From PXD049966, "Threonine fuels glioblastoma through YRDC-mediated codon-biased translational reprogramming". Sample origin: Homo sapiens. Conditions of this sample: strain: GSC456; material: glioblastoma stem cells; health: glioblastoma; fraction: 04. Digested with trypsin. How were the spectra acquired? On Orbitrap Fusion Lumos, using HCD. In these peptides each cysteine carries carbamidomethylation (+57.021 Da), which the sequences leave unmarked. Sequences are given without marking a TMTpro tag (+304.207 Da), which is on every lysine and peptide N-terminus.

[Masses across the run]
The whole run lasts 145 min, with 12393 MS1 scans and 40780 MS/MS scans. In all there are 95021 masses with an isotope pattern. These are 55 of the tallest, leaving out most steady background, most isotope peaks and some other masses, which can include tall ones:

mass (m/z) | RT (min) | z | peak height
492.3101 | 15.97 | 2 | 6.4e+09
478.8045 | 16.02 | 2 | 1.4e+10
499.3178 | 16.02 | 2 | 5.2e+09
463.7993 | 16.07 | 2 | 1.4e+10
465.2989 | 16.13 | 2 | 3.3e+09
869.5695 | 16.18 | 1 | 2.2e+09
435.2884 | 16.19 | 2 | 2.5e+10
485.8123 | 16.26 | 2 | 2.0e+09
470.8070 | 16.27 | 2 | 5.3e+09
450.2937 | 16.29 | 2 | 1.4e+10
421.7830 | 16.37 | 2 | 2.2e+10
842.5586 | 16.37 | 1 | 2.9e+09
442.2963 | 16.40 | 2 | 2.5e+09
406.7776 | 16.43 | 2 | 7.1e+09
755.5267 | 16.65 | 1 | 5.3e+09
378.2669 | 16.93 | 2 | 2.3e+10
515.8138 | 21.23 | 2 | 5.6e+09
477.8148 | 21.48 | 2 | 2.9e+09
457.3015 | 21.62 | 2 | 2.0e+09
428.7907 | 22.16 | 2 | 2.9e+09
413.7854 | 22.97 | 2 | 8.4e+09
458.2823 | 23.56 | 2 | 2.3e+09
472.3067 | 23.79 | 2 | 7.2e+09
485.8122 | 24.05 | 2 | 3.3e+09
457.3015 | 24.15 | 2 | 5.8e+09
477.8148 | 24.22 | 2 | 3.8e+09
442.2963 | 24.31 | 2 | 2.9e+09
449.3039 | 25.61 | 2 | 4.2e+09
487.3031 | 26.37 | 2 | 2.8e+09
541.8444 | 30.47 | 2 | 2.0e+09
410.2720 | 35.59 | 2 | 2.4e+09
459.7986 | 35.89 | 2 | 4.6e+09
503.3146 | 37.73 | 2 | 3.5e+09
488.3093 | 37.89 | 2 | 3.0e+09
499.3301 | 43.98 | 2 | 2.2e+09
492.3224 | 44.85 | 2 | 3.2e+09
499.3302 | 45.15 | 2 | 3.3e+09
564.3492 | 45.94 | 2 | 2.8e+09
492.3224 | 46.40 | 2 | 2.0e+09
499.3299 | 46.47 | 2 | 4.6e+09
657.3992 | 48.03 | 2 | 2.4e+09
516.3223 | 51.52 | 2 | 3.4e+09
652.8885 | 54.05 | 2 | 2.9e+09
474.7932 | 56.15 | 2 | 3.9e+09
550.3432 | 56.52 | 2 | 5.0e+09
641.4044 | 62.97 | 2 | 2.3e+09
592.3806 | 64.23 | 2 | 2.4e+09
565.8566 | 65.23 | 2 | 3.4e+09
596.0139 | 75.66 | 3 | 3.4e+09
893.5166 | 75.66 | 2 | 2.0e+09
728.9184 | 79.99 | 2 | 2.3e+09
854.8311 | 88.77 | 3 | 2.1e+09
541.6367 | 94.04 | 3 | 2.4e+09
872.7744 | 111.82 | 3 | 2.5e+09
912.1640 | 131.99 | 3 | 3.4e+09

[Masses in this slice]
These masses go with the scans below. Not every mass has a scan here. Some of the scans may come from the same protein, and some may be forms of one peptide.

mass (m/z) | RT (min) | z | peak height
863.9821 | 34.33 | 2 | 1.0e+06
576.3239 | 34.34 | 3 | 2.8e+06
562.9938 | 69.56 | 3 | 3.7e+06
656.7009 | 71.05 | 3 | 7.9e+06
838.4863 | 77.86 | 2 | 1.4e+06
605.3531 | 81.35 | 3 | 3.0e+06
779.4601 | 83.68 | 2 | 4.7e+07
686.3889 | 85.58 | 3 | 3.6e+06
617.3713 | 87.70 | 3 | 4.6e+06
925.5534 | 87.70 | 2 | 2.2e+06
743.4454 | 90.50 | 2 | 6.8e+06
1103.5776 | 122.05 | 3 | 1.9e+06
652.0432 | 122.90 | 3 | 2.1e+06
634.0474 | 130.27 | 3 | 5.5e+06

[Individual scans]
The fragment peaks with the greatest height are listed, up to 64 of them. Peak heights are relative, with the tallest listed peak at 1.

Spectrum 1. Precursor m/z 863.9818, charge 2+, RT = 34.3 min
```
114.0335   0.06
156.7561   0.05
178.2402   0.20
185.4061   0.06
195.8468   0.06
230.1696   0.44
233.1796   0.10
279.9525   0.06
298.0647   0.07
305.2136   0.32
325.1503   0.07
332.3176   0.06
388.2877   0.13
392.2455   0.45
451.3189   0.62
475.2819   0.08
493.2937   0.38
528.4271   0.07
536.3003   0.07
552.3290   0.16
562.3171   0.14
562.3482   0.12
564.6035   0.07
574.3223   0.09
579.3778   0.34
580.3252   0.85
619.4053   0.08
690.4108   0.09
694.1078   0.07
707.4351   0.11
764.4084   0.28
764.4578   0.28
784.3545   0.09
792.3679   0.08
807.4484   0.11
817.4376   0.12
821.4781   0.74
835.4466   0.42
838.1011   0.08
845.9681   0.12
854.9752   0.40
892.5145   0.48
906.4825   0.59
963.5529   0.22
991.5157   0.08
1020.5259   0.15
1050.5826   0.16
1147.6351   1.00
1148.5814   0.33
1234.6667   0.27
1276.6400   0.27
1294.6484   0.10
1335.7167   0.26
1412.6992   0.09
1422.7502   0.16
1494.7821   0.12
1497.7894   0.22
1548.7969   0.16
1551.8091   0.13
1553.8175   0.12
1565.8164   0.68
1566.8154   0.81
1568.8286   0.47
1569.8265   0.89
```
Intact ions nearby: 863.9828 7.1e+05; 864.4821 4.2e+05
Fragment assignments: 451.32 [y1 +K] | 579.38 [y2 +Q] | 707.44 [y3 +Q] | 764.46 [y4 +G] | 821.48 [y5 +G] | 892.51 [y6 +A] | 963.55 [y7 +A] | 1050.58 [y8 +S] | 1147.64 [y9 +P] | 574.32 [y9 2+] | 1234.67 [y10 +S] | 1335.72 [y11 +T] | 392.25 [b1 +S] | 493.29 [b2 +T] | 580.33 [b3 +S] | 764.41 [b5 +PS] | 835.45 [b6 +A] | 906.48 [b7 +A] | 1020.53 [b9 +GG] | 1148.58 [b10 +Q] | 1276.64 [b11 +Q] | 562.35 [y2-NH3] | 690.41 [y3-NH3] | 475.28 [b2-H2O] | 562.32 [b3-H2O] | 817.44 [b6-H2O] | 552.33 [a3] | 807.45 [a6] | 854.98 [p-H2O 2+] | 305.21 [tag ion]
First choice: STSPSAAGGQQK (firm, 99%)
Protein: Zinc finger protein 800 (ZNF800, Q2TB10)

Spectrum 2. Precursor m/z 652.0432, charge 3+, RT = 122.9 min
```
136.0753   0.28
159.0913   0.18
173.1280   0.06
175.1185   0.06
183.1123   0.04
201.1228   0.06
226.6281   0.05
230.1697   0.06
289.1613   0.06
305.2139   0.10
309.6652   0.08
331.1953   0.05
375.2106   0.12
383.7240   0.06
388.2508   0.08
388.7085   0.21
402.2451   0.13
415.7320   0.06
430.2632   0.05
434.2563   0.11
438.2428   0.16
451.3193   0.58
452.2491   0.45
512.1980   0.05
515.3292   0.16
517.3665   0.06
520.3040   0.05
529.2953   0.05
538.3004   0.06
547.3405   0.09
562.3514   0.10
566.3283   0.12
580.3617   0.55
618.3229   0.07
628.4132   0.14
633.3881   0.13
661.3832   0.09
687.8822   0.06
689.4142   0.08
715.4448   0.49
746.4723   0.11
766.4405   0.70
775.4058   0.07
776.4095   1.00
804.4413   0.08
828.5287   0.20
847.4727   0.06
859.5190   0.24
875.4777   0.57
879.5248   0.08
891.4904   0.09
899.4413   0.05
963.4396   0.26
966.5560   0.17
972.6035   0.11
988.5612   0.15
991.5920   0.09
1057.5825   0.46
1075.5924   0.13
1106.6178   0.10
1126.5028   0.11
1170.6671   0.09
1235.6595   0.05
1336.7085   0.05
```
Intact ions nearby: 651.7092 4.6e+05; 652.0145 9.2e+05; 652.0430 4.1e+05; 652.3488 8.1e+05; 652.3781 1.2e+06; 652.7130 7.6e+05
Fragment assignments: 451.32 [y1 +K] | 580.36 [y2 +E] | 766.44 [y3 +W] | 383.72 [y3 2+] | 879.52 [y4 +I] | 966.56 [y5 +S] | 434.26 [b1 +E] | 547.34 [b2 +L] | 661.38 [b3 +N] | 776.41 [b4 +D] | 875.48 [b5 +V] | 988.56 [b6 +I] | 1075.59 [b7 +S] | 562.35 [y2-H2O] | 375.21 [y3-NH3 2+] | 1057.58 [b7-H2O] | 1170.67 [b8-H2O] | 633.39 [a3] | 173.13 [int. IS-CO] | 183.11 [int. IS-H2O] | 201.12 [int. IS] | 159.09 [immonium W] | 305.21 [tag ion]
First choice: ELNDVISIWEK (firm, 99%)
Protein: Golgin subfamily A member 4 (GOLGA4, Q13439)

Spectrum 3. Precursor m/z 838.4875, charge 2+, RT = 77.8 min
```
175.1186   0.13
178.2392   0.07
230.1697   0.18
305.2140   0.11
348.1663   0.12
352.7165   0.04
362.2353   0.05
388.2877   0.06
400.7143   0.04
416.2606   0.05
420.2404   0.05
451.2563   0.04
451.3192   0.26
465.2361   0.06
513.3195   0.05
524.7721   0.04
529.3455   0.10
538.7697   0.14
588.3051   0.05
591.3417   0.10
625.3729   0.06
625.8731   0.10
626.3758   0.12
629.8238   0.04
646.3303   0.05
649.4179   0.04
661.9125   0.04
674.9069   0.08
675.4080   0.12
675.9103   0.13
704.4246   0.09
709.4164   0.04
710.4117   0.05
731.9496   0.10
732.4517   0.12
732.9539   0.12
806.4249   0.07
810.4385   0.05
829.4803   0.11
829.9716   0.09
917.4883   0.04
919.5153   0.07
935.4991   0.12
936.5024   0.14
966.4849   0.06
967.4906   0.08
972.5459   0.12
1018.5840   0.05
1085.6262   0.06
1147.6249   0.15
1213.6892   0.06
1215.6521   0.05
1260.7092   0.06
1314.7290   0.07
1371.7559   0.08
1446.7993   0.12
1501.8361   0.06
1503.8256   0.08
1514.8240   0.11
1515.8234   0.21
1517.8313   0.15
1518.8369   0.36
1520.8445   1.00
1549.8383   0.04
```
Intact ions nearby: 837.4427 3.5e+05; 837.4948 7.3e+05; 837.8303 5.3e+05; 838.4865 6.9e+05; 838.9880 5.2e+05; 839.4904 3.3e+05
Fragment assignments: 175.12 [y1 +R] | 416.26 [y3 +LQ] | 529.35 [y4 +I] | 972.55 [y8] | 1085.63 [y9 +L] | 1213.69 [y10 +Q] | 1314.73 [y11 +T] | 362.24 [b1 +G] | 591.34 [b3 +TQ] | 704.42 [b4 +L] | 919.52 [b6 +SQ] | 1018.58 [b7 +V] | 1147.62 [b8 +E] | 1260.71 [b9 +I] | 829.48 [p-H2O 2+] | 829.97 [p-NH3 2+] | 305.21 [tag ion]
First choice: GTQLSQVEILQR (firm, 99%)
Protein: DNA-binding protein inhibitor ID-3 (ID3, Q02535)

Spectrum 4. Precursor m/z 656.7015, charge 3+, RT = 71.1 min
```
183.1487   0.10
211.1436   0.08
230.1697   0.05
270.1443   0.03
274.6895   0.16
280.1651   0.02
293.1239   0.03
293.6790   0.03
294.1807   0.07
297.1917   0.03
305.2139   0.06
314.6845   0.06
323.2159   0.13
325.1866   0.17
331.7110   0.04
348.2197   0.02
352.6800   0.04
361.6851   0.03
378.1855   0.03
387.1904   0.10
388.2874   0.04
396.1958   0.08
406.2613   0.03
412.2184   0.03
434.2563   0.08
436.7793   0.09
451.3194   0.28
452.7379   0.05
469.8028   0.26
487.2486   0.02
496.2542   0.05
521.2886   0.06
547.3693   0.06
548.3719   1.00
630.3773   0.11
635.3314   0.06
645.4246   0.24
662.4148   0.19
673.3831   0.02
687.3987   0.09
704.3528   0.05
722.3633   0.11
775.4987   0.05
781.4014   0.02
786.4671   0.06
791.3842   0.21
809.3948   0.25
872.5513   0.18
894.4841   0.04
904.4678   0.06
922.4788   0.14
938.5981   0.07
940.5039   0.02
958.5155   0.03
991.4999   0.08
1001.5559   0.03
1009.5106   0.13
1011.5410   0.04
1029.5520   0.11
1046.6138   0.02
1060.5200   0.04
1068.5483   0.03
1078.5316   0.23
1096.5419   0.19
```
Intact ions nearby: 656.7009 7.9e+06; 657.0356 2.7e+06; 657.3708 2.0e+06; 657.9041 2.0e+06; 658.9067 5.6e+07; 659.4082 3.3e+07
Fragment assignments: 451.32 [y1 +K] | 548.37 [y2 +P] | 274.69 [y2 2+] | 662.41 [y3 +N] | 331.71 [y3 2+] | 775.50 [y4 +L] | 872.55 [y5 +P] | 436.78 [y5 2+] | 1046.61 [y7 +SS] | 406.26 [b1 +T] | 521.29 [b2 +D] | 635.33 [b3 +N] | 722.36 [b4 +S] | 809.39 [b5 +S] | 922.48 [b6 +L] | 1009.51 [b7 +S] | 1096.54 [b8 +S] | 704.35 [b4-H2O] | 791.38 [b5-H2O] | 904.47 [b6-H2O] | 991.50 [b7-H2O] | 1078.53 [b8-H2O] | 781.40 [a5] | 894.48 [a6] | 1068.55 [a8] | 183.15 [int. PL-CO] | 211.14 [int. PL] | 325.19 [int. PLN] | 412.22 [int. SPLN] | 305.21 [tag ion]
First choice: TDNSSLSSPLNPK (firm, 99%)
Protein: Tyrosine-protein kinase BAZ1B (BAZ1B, Q9UIG0)

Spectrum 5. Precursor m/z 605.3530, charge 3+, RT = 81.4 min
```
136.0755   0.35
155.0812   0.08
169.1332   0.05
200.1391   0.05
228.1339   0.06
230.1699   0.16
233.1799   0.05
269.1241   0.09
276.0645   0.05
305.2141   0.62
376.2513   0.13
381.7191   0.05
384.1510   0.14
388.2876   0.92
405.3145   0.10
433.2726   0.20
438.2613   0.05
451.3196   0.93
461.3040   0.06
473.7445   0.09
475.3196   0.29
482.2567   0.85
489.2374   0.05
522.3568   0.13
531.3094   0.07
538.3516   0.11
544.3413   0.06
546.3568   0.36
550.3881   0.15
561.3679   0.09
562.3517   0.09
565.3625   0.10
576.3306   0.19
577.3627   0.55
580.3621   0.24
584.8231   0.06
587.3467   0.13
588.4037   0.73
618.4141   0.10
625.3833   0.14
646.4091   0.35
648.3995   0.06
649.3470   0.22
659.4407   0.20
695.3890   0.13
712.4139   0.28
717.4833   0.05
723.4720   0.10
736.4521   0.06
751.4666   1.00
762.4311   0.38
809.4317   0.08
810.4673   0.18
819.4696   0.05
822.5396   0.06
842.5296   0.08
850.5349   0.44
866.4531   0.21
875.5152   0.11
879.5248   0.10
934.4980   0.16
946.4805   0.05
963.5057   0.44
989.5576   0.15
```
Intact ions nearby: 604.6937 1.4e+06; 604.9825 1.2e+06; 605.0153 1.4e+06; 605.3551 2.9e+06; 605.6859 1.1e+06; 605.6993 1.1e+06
Fragment assignments: 451.32 [y1 +K] | 538.35 [y2 +S] | 625.38 [y3 +S] | 712.41 [y4 +S] | 649.35 [b3 +TNE] | 762.43 [b4 +L] | 875.52 [b5 +I] | 989.56 [b6 +N] | 695.39 [y4-NH3] | 305.21 [tag ion]
First choice: TNELINISSSK (firm, 98%)
Protein: Golgin subfamily A member 4 (GOLGA4, Q13439)
Apparently also in the isolation window: AVLYVPGNDEK, 3+, precursor 605.02. Ions: 475.32 [b2] | 580.36 [y2] | 588.40 [b3] | 751.47 [b4] | 809.43 [y4] | 850.53 [b5] | 866.45 [y5] | 963.51 [y6]

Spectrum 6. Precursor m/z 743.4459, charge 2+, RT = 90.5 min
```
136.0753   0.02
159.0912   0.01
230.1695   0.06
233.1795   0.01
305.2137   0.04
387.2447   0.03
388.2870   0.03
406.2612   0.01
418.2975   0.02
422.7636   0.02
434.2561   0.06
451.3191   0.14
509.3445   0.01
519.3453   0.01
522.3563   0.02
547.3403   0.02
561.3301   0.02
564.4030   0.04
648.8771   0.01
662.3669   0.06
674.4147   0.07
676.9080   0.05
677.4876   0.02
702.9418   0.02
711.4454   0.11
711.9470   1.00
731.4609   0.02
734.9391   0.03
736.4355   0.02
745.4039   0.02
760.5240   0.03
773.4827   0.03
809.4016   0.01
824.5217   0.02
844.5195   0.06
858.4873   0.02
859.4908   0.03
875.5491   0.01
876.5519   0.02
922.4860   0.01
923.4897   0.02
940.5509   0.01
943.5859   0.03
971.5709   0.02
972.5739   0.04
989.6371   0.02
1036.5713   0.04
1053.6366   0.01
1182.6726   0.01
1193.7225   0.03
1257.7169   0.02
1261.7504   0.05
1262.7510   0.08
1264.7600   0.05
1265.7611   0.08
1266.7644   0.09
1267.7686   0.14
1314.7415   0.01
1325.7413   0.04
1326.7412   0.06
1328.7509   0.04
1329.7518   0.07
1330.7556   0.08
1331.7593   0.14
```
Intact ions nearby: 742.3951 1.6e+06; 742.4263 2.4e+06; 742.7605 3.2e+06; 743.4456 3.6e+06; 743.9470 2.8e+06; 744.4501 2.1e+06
Fragment assignments: 451.32 [y1 +K] | 564.40 [y2 +L] | 677.49 [y3 +L] | 824.52 [y4 +M[Oxidation]] | 434.26 [b1 +E] | 547.34 [b2 +I] | 662.37 [b3 +D] | 809.40 [b4 +M[Oxidation]] | 922.49 [b5 +L] | 760.52 [y4-CH4SO] | 875.55 [y5-CH4SO] | 745.40 [b4-CH4SO] | 858.49 [b5-CH4SO] | 971.57 [b6-CH4SO] | 406.26 [a1] | 519.35 [a2] | 711.45 [p-CH4SO 2+] | 305.21 [tag ion]
First choice: EIDM[Oxidation]LLK (good, 90%)
Protein: Programmed cell death protein 4 (PDCD4, Q53EL6)

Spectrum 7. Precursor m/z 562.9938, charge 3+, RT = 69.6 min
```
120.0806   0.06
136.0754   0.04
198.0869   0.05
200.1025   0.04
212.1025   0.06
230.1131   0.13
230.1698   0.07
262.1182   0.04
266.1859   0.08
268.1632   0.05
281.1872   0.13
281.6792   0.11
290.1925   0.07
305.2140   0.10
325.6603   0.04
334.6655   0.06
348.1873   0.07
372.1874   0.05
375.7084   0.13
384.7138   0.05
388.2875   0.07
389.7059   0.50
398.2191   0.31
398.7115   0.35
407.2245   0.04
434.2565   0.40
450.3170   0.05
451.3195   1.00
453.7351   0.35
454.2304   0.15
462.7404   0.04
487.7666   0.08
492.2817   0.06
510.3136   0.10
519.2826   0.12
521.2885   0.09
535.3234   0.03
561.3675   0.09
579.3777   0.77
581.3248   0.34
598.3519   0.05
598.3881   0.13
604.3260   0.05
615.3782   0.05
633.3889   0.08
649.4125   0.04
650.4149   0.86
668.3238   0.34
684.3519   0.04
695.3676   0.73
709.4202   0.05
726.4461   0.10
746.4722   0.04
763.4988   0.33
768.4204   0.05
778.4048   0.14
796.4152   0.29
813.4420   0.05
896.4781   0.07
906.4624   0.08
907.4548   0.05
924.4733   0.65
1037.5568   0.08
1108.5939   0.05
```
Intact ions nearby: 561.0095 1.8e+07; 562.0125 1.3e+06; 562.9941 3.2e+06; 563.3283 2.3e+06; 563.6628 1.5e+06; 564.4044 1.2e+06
Fragment assignments: 451.32 [y1 +K] | 579.38 [y2 +Q] | 290.19 [y2 2+] | 650.41 [y3 +A] | 763.50 [y4 +L] | 434.26 [b1 +E] | 581.32 [b2 +F] | 695.37 [b3 +N] | 796.42 [b4 +T] | 924.47 [b5 +Q] | 1037.56 [b6 +L] | 1108.59 [b7 +A] | 561.37 [y2-H2O] | 281.68 [y2-NH3 2+] | 633.39 [y3-NH3] | 746.47 [y4-NH3] | 778.40 [b4-H2O] | 906.46 [b5-H2O] | 907.45 [b5-NH3] | 768.42 [a4] | 896.48 [a5] | 200.10 [int. AQ] | 212.10 [int. TQ-H2O] | 230.11 [int. TQ] | 262.12 [int. FN] | 120.08 [immonium F] | 305.21 [tag ion]
First choice: EFNTQLAQK (firm, 99%)
Protein: Golgin subfamily A member 4 (GOLGA4, Q13439)

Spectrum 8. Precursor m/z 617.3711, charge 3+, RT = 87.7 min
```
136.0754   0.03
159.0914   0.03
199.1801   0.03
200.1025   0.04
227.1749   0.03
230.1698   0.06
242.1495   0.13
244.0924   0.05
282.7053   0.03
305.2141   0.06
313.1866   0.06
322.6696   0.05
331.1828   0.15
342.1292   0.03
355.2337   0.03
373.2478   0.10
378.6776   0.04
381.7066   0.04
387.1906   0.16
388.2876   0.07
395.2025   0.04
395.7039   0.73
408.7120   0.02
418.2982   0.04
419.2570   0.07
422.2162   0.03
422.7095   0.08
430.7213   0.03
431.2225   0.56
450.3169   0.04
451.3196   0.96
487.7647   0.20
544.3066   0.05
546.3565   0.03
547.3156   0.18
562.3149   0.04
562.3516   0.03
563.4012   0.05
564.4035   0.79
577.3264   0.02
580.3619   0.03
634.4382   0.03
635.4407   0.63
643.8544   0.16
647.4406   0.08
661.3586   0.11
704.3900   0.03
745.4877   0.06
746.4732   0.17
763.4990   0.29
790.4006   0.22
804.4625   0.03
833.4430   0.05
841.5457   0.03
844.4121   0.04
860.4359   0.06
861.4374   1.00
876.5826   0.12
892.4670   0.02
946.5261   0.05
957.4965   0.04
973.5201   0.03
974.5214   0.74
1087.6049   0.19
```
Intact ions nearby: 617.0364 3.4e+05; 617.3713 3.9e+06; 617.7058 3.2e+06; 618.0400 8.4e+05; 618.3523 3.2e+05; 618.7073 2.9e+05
Fragment assignments: 451.32 [y1 +K] | 564.40 [y2 +I] | 282.71 [y2 2+] | 635.44 [y3 +A] | 763.50 [y4 +Q] | 876.58 [y5 +L] | 419.26 [b1 +N] | 547.32 [b2 +Q] | 661.36 [b3 +N] | 790.40 [b4 +E] | 861.44 [b5 +A] | 974.52 [b6 +L] | 1087.60 [b7 +L] | 745.49 [y4-H2O] | 746.47 [y4-NH3] | 844.41 [b5-NH3] | 957.50 [b6-NH3] | 833.44 [a5] | 946.53 [a6] | 199.18 [int. LL-CO] | 200.10 [int. QA] | 227.17 [int. LL] | 242.15 [int. LQ] | 244.09 [int. NE] | 313.19 [int. LQA] | 355.23 [int. LLQ] | 305.21 [tag ion]
First choice: NQNEALLQAIK (firm, 99%)
Protein: Tetratricopeptide repeat protein 4 (TTC4, O95801)

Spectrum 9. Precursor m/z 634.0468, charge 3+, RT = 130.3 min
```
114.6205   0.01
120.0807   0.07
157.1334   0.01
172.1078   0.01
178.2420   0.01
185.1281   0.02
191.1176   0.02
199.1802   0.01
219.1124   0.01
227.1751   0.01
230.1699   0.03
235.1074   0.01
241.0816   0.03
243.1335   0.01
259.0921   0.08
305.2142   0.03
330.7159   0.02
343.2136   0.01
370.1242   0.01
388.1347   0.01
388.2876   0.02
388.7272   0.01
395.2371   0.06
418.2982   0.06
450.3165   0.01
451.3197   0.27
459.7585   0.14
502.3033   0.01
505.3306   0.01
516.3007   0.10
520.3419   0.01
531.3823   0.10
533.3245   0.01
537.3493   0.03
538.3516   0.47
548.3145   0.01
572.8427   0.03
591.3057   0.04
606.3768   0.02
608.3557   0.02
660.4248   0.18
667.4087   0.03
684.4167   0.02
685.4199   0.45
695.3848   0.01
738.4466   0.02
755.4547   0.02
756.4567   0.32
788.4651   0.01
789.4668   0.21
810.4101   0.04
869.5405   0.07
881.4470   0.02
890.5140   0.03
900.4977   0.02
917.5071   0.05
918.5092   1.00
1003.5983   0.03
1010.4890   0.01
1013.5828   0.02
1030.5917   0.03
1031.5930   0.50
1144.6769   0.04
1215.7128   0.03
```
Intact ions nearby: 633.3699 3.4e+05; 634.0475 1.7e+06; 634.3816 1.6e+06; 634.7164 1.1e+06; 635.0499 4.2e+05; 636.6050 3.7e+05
Fragment assignments: 451.32 [y1 +K] | 538.35 [y2 +S] | 685.42 [y3 +F] | 343.21 [y3 2+] | 756.46 [y4 +A] | 869.54 [y5 +I] | 418.30 [b1 +L] | 531.38 [b2 +L] | 660.42 [b3 +E] | 789.47 [b4 +E] | 918.51 [b5 +E] | 1031.59 [b6 +I] | 1144.68 [b7 +I] | 1215.71 [b8 +A] | 520.34 [y2-H2O] | 667.41 [y3-H2O] | 738.45 [y4-H2O] | 900.50 [b5-H2O] | 1013.58 [b6-H2O] | 890.51 [a5] | 1003.60 [a6] | 157.13 [int. IA-CO] | 185.13 [int. IA] | 191.12 [int. AF-CO] | 199.18 [int. II-CO] | 219.11 [int. AF] | 227.18 [int. II] | 235.11 [int. FS] | 241.08 [int. EE-H2O] | 243.13 [int. LE] | 259.09 [int. EE] | 370.12 [int. EEE-H2O] | 388.13 [int. EEE] | 120.08 [immonium F] | 305.21 [tag ion]
First choice: LLEEEIIAFSK (firm, 99%)
Protein: Septin-10 (SEPTIN10, Q9P0V9)

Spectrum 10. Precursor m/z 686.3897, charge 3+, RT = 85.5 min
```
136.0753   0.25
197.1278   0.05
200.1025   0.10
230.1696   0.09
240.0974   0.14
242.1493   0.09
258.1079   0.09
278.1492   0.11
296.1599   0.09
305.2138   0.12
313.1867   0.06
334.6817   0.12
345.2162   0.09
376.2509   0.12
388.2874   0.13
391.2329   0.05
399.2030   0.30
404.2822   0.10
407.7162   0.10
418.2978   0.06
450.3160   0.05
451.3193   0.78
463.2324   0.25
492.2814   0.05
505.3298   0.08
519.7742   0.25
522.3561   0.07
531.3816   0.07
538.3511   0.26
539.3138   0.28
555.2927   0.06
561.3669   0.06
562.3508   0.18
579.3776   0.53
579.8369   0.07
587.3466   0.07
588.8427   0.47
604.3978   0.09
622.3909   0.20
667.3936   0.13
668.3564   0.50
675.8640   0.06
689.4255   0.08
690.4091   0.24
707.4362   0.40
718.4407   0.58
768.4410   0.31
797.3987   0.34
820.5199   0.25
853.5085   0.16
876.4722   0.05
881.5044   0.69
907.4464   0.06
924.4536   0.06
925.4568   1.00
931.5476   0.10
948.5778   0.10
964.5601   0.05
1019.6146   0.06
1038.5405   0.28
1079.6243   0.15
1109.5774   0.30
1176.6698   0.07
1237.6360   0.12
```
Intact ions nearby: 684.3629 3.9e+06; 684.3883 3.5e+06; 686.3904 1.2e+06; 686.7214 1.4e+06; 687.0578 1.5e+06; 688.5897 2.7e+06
Fragment assignments: 451.32 [y1 +K] | 579.38 [y2 +Q] | 707.44 [y3 +Q] | 820.52 [y4 +L] | 948.58 [y5 +Q] | 1019.61 [y6 +A] | 376.25 [b1 +A] | 539.31 [b2 +Y] | 668.36 [b3 +E] | 797.40 [b4 +E] | 925.46 [b5 +Q] | 1038.54 [b6 +L] | 1109.58 [b7 +A] | 1237.64 [b8 +Q] | 561.37 [y2-H2O] | 562.35 [y2-NH3] | 689.43 [y3-H2O] | 690.41 [y3-NH3] | 931.55 [y5-NH3] | 907.45 [b5-H2O] | 200.10 [int. AQ] | 240.10 [int. EQ-H2O] | 242.15 [int. QL] | 258.11 [int. EQ] | 313.19 [int. QLA] | 136.08 [immonium Y] | 305.21 [tag ion]
First choice: AYEEQLAQLQQK (firm, 99%)
Protein: Golgin subfamily A member 4 (GOLGA4, Q13439)

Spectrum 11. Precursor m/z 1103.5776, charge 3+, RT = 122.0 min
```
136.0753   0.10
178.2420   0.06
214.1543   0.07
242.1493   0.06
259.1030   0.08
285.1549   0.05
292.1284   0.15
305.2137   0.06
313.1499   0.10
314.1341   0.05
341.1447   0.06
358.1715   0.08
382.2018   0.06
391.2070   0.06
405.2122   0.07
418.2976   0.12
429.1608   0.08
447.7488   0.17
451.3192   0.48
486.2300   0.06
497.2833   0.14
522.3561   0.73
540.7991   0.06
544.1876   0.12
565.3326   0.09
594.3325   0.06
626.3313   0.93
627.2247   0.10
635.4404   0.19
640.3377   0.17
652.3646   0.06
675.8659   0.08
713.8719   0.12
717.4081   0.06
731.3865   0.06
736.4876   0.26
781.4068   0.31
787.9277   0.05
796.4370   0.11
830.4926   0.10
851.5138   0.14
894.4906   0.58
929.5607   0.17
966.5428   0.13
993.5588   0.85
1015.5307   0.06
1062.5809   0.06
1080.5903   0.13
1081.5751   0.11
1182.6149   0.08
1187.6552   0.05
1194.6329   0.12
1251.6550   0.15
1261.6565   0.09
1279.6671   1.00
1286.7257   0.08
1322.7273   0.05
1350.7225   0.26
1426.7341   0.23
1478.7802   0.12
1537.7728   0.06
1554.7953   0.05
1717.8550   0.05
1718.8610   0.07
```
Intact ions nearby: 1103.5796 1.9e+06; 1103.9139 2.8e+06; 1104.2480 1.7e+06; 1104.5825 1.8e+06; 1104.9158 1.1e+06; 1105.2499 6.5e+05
Fragment assignments: 451.32 [y1 +K] | 522.36 [y2 +A] | 635.44 [y3 +I] | 736.49 [y4 +T] | 851.51 [y5 +D] | 966.54 [y6 +D] | 1081.58 [y7 +D] | 1182.61 [y8 +T] | 1279.67 [y9 +P] | 640.34 [y9 2+] | 1426.73 [y10 +F] | 713.87 [y10 2+] | 1554.80 [y11 +Q] | 1717.86 [y12 +Y] | 418.30 [b1 +L] | 565.33 [b2 +M[Oxidation]] | 652.36 [b3 +S] | 781.41 [b4 +E] | 894.49 [b5 +L] | 993.56 [b6 +V] | 1080.59 [b7 +S] | 1194.63 [b8 +N] | 1251.66 [b9 +G] | 1350.72 [b10 +V] | 1478.78 [b11 +Q] | 1261.66 [y9-H2O] | 1537.77 [y11-NH3] | 717.41 [b4-CH4SO] | 830.49 [b5-CH4SO] | 929.56 [b6-CH4SO] | 1062.58 [b7-H2O] | 1187.66 [b9-CH4SO] | 1286.73 [b10-CH4SO] | 1322.73 [a10] | 214.15 [int. QI-CO] | 242.15 [int. QI] | 259.10 [int. SNG] | 285.15 [int. GVQ] | 292.13 [int. YQ] | 314.13 [int. PTD] | 358.17 [int. VSNG] | 405.21 [int. QIY] | 429.16 [int. PTDD] | 544.19 [int. PTDDD] | 136.08 [immonium Y] | 305.21 [tag ion] | 1718.86 [y12 13C]
First choice: LM[Oxidation]SELVSNGVQIYQFPTDDDTIAK (firm, 99%)
Protein: Septin-10 (SEPTIN10, Q9P0V9)

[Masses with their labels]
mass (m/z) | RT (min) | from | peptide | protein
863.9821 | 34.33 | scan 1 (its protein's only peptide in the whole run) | STSPSAAGGQQK | ZNF800 (rests on one peptide)
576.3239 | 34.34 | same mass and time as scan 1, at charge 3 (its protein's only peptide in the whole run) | STSPSAAGGQQK | ZNF800 (rests on one peptide)
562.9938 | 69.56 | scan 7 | EFNTQLAQK | GOLGA4
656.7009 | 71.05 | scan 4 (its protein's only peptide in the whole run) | TDNSSLSSPLNPK | BAZ1B (rests on one peptide)
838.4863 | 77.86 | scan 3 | GTQLSQVEILQR | ID3
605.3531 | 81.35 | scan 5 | TNELINISSSK | GOLGA4
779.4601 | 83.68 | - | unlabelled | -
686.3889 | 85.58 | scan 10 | AYEEQLAQLQQK | GOLGA4
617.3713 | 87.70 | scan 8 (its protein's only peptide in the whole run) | NQNEALLQAIK | TTC4 (rests on one peptide)
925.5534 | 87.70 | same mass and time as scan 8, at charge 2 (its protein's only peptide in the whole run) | NQNEALLQAIK | TTC4 (rests on one peptide)
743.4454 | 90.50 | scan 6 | EIDM[Oxidation]LLK | PDCD4
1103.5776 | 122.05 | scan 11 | LM[Oxidation]SELVSNGVQIYQFPTDDDTIAK | SEPTIN10
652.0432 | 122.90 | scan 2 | ELNDVISIWEK | GOLGA4
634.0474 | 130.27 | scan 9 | LLEEEIIAFSK | SEPTIN10

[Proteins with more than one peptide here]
- Scans 2, 5, 7 and 10: 4 peptides of Golgin subfamily A member 4 (GOLGA4, Q13439). These scans cover residues 816-827, 1039-1049, 1232-1242 and 2000-2008 of its 2230 residues.
- Scans 9 and 11: 2 peptides of Septin-10 (SEPTIN10, Q9P0V9). These scans cover residues 225-248 and 412-422 of its 454 residues.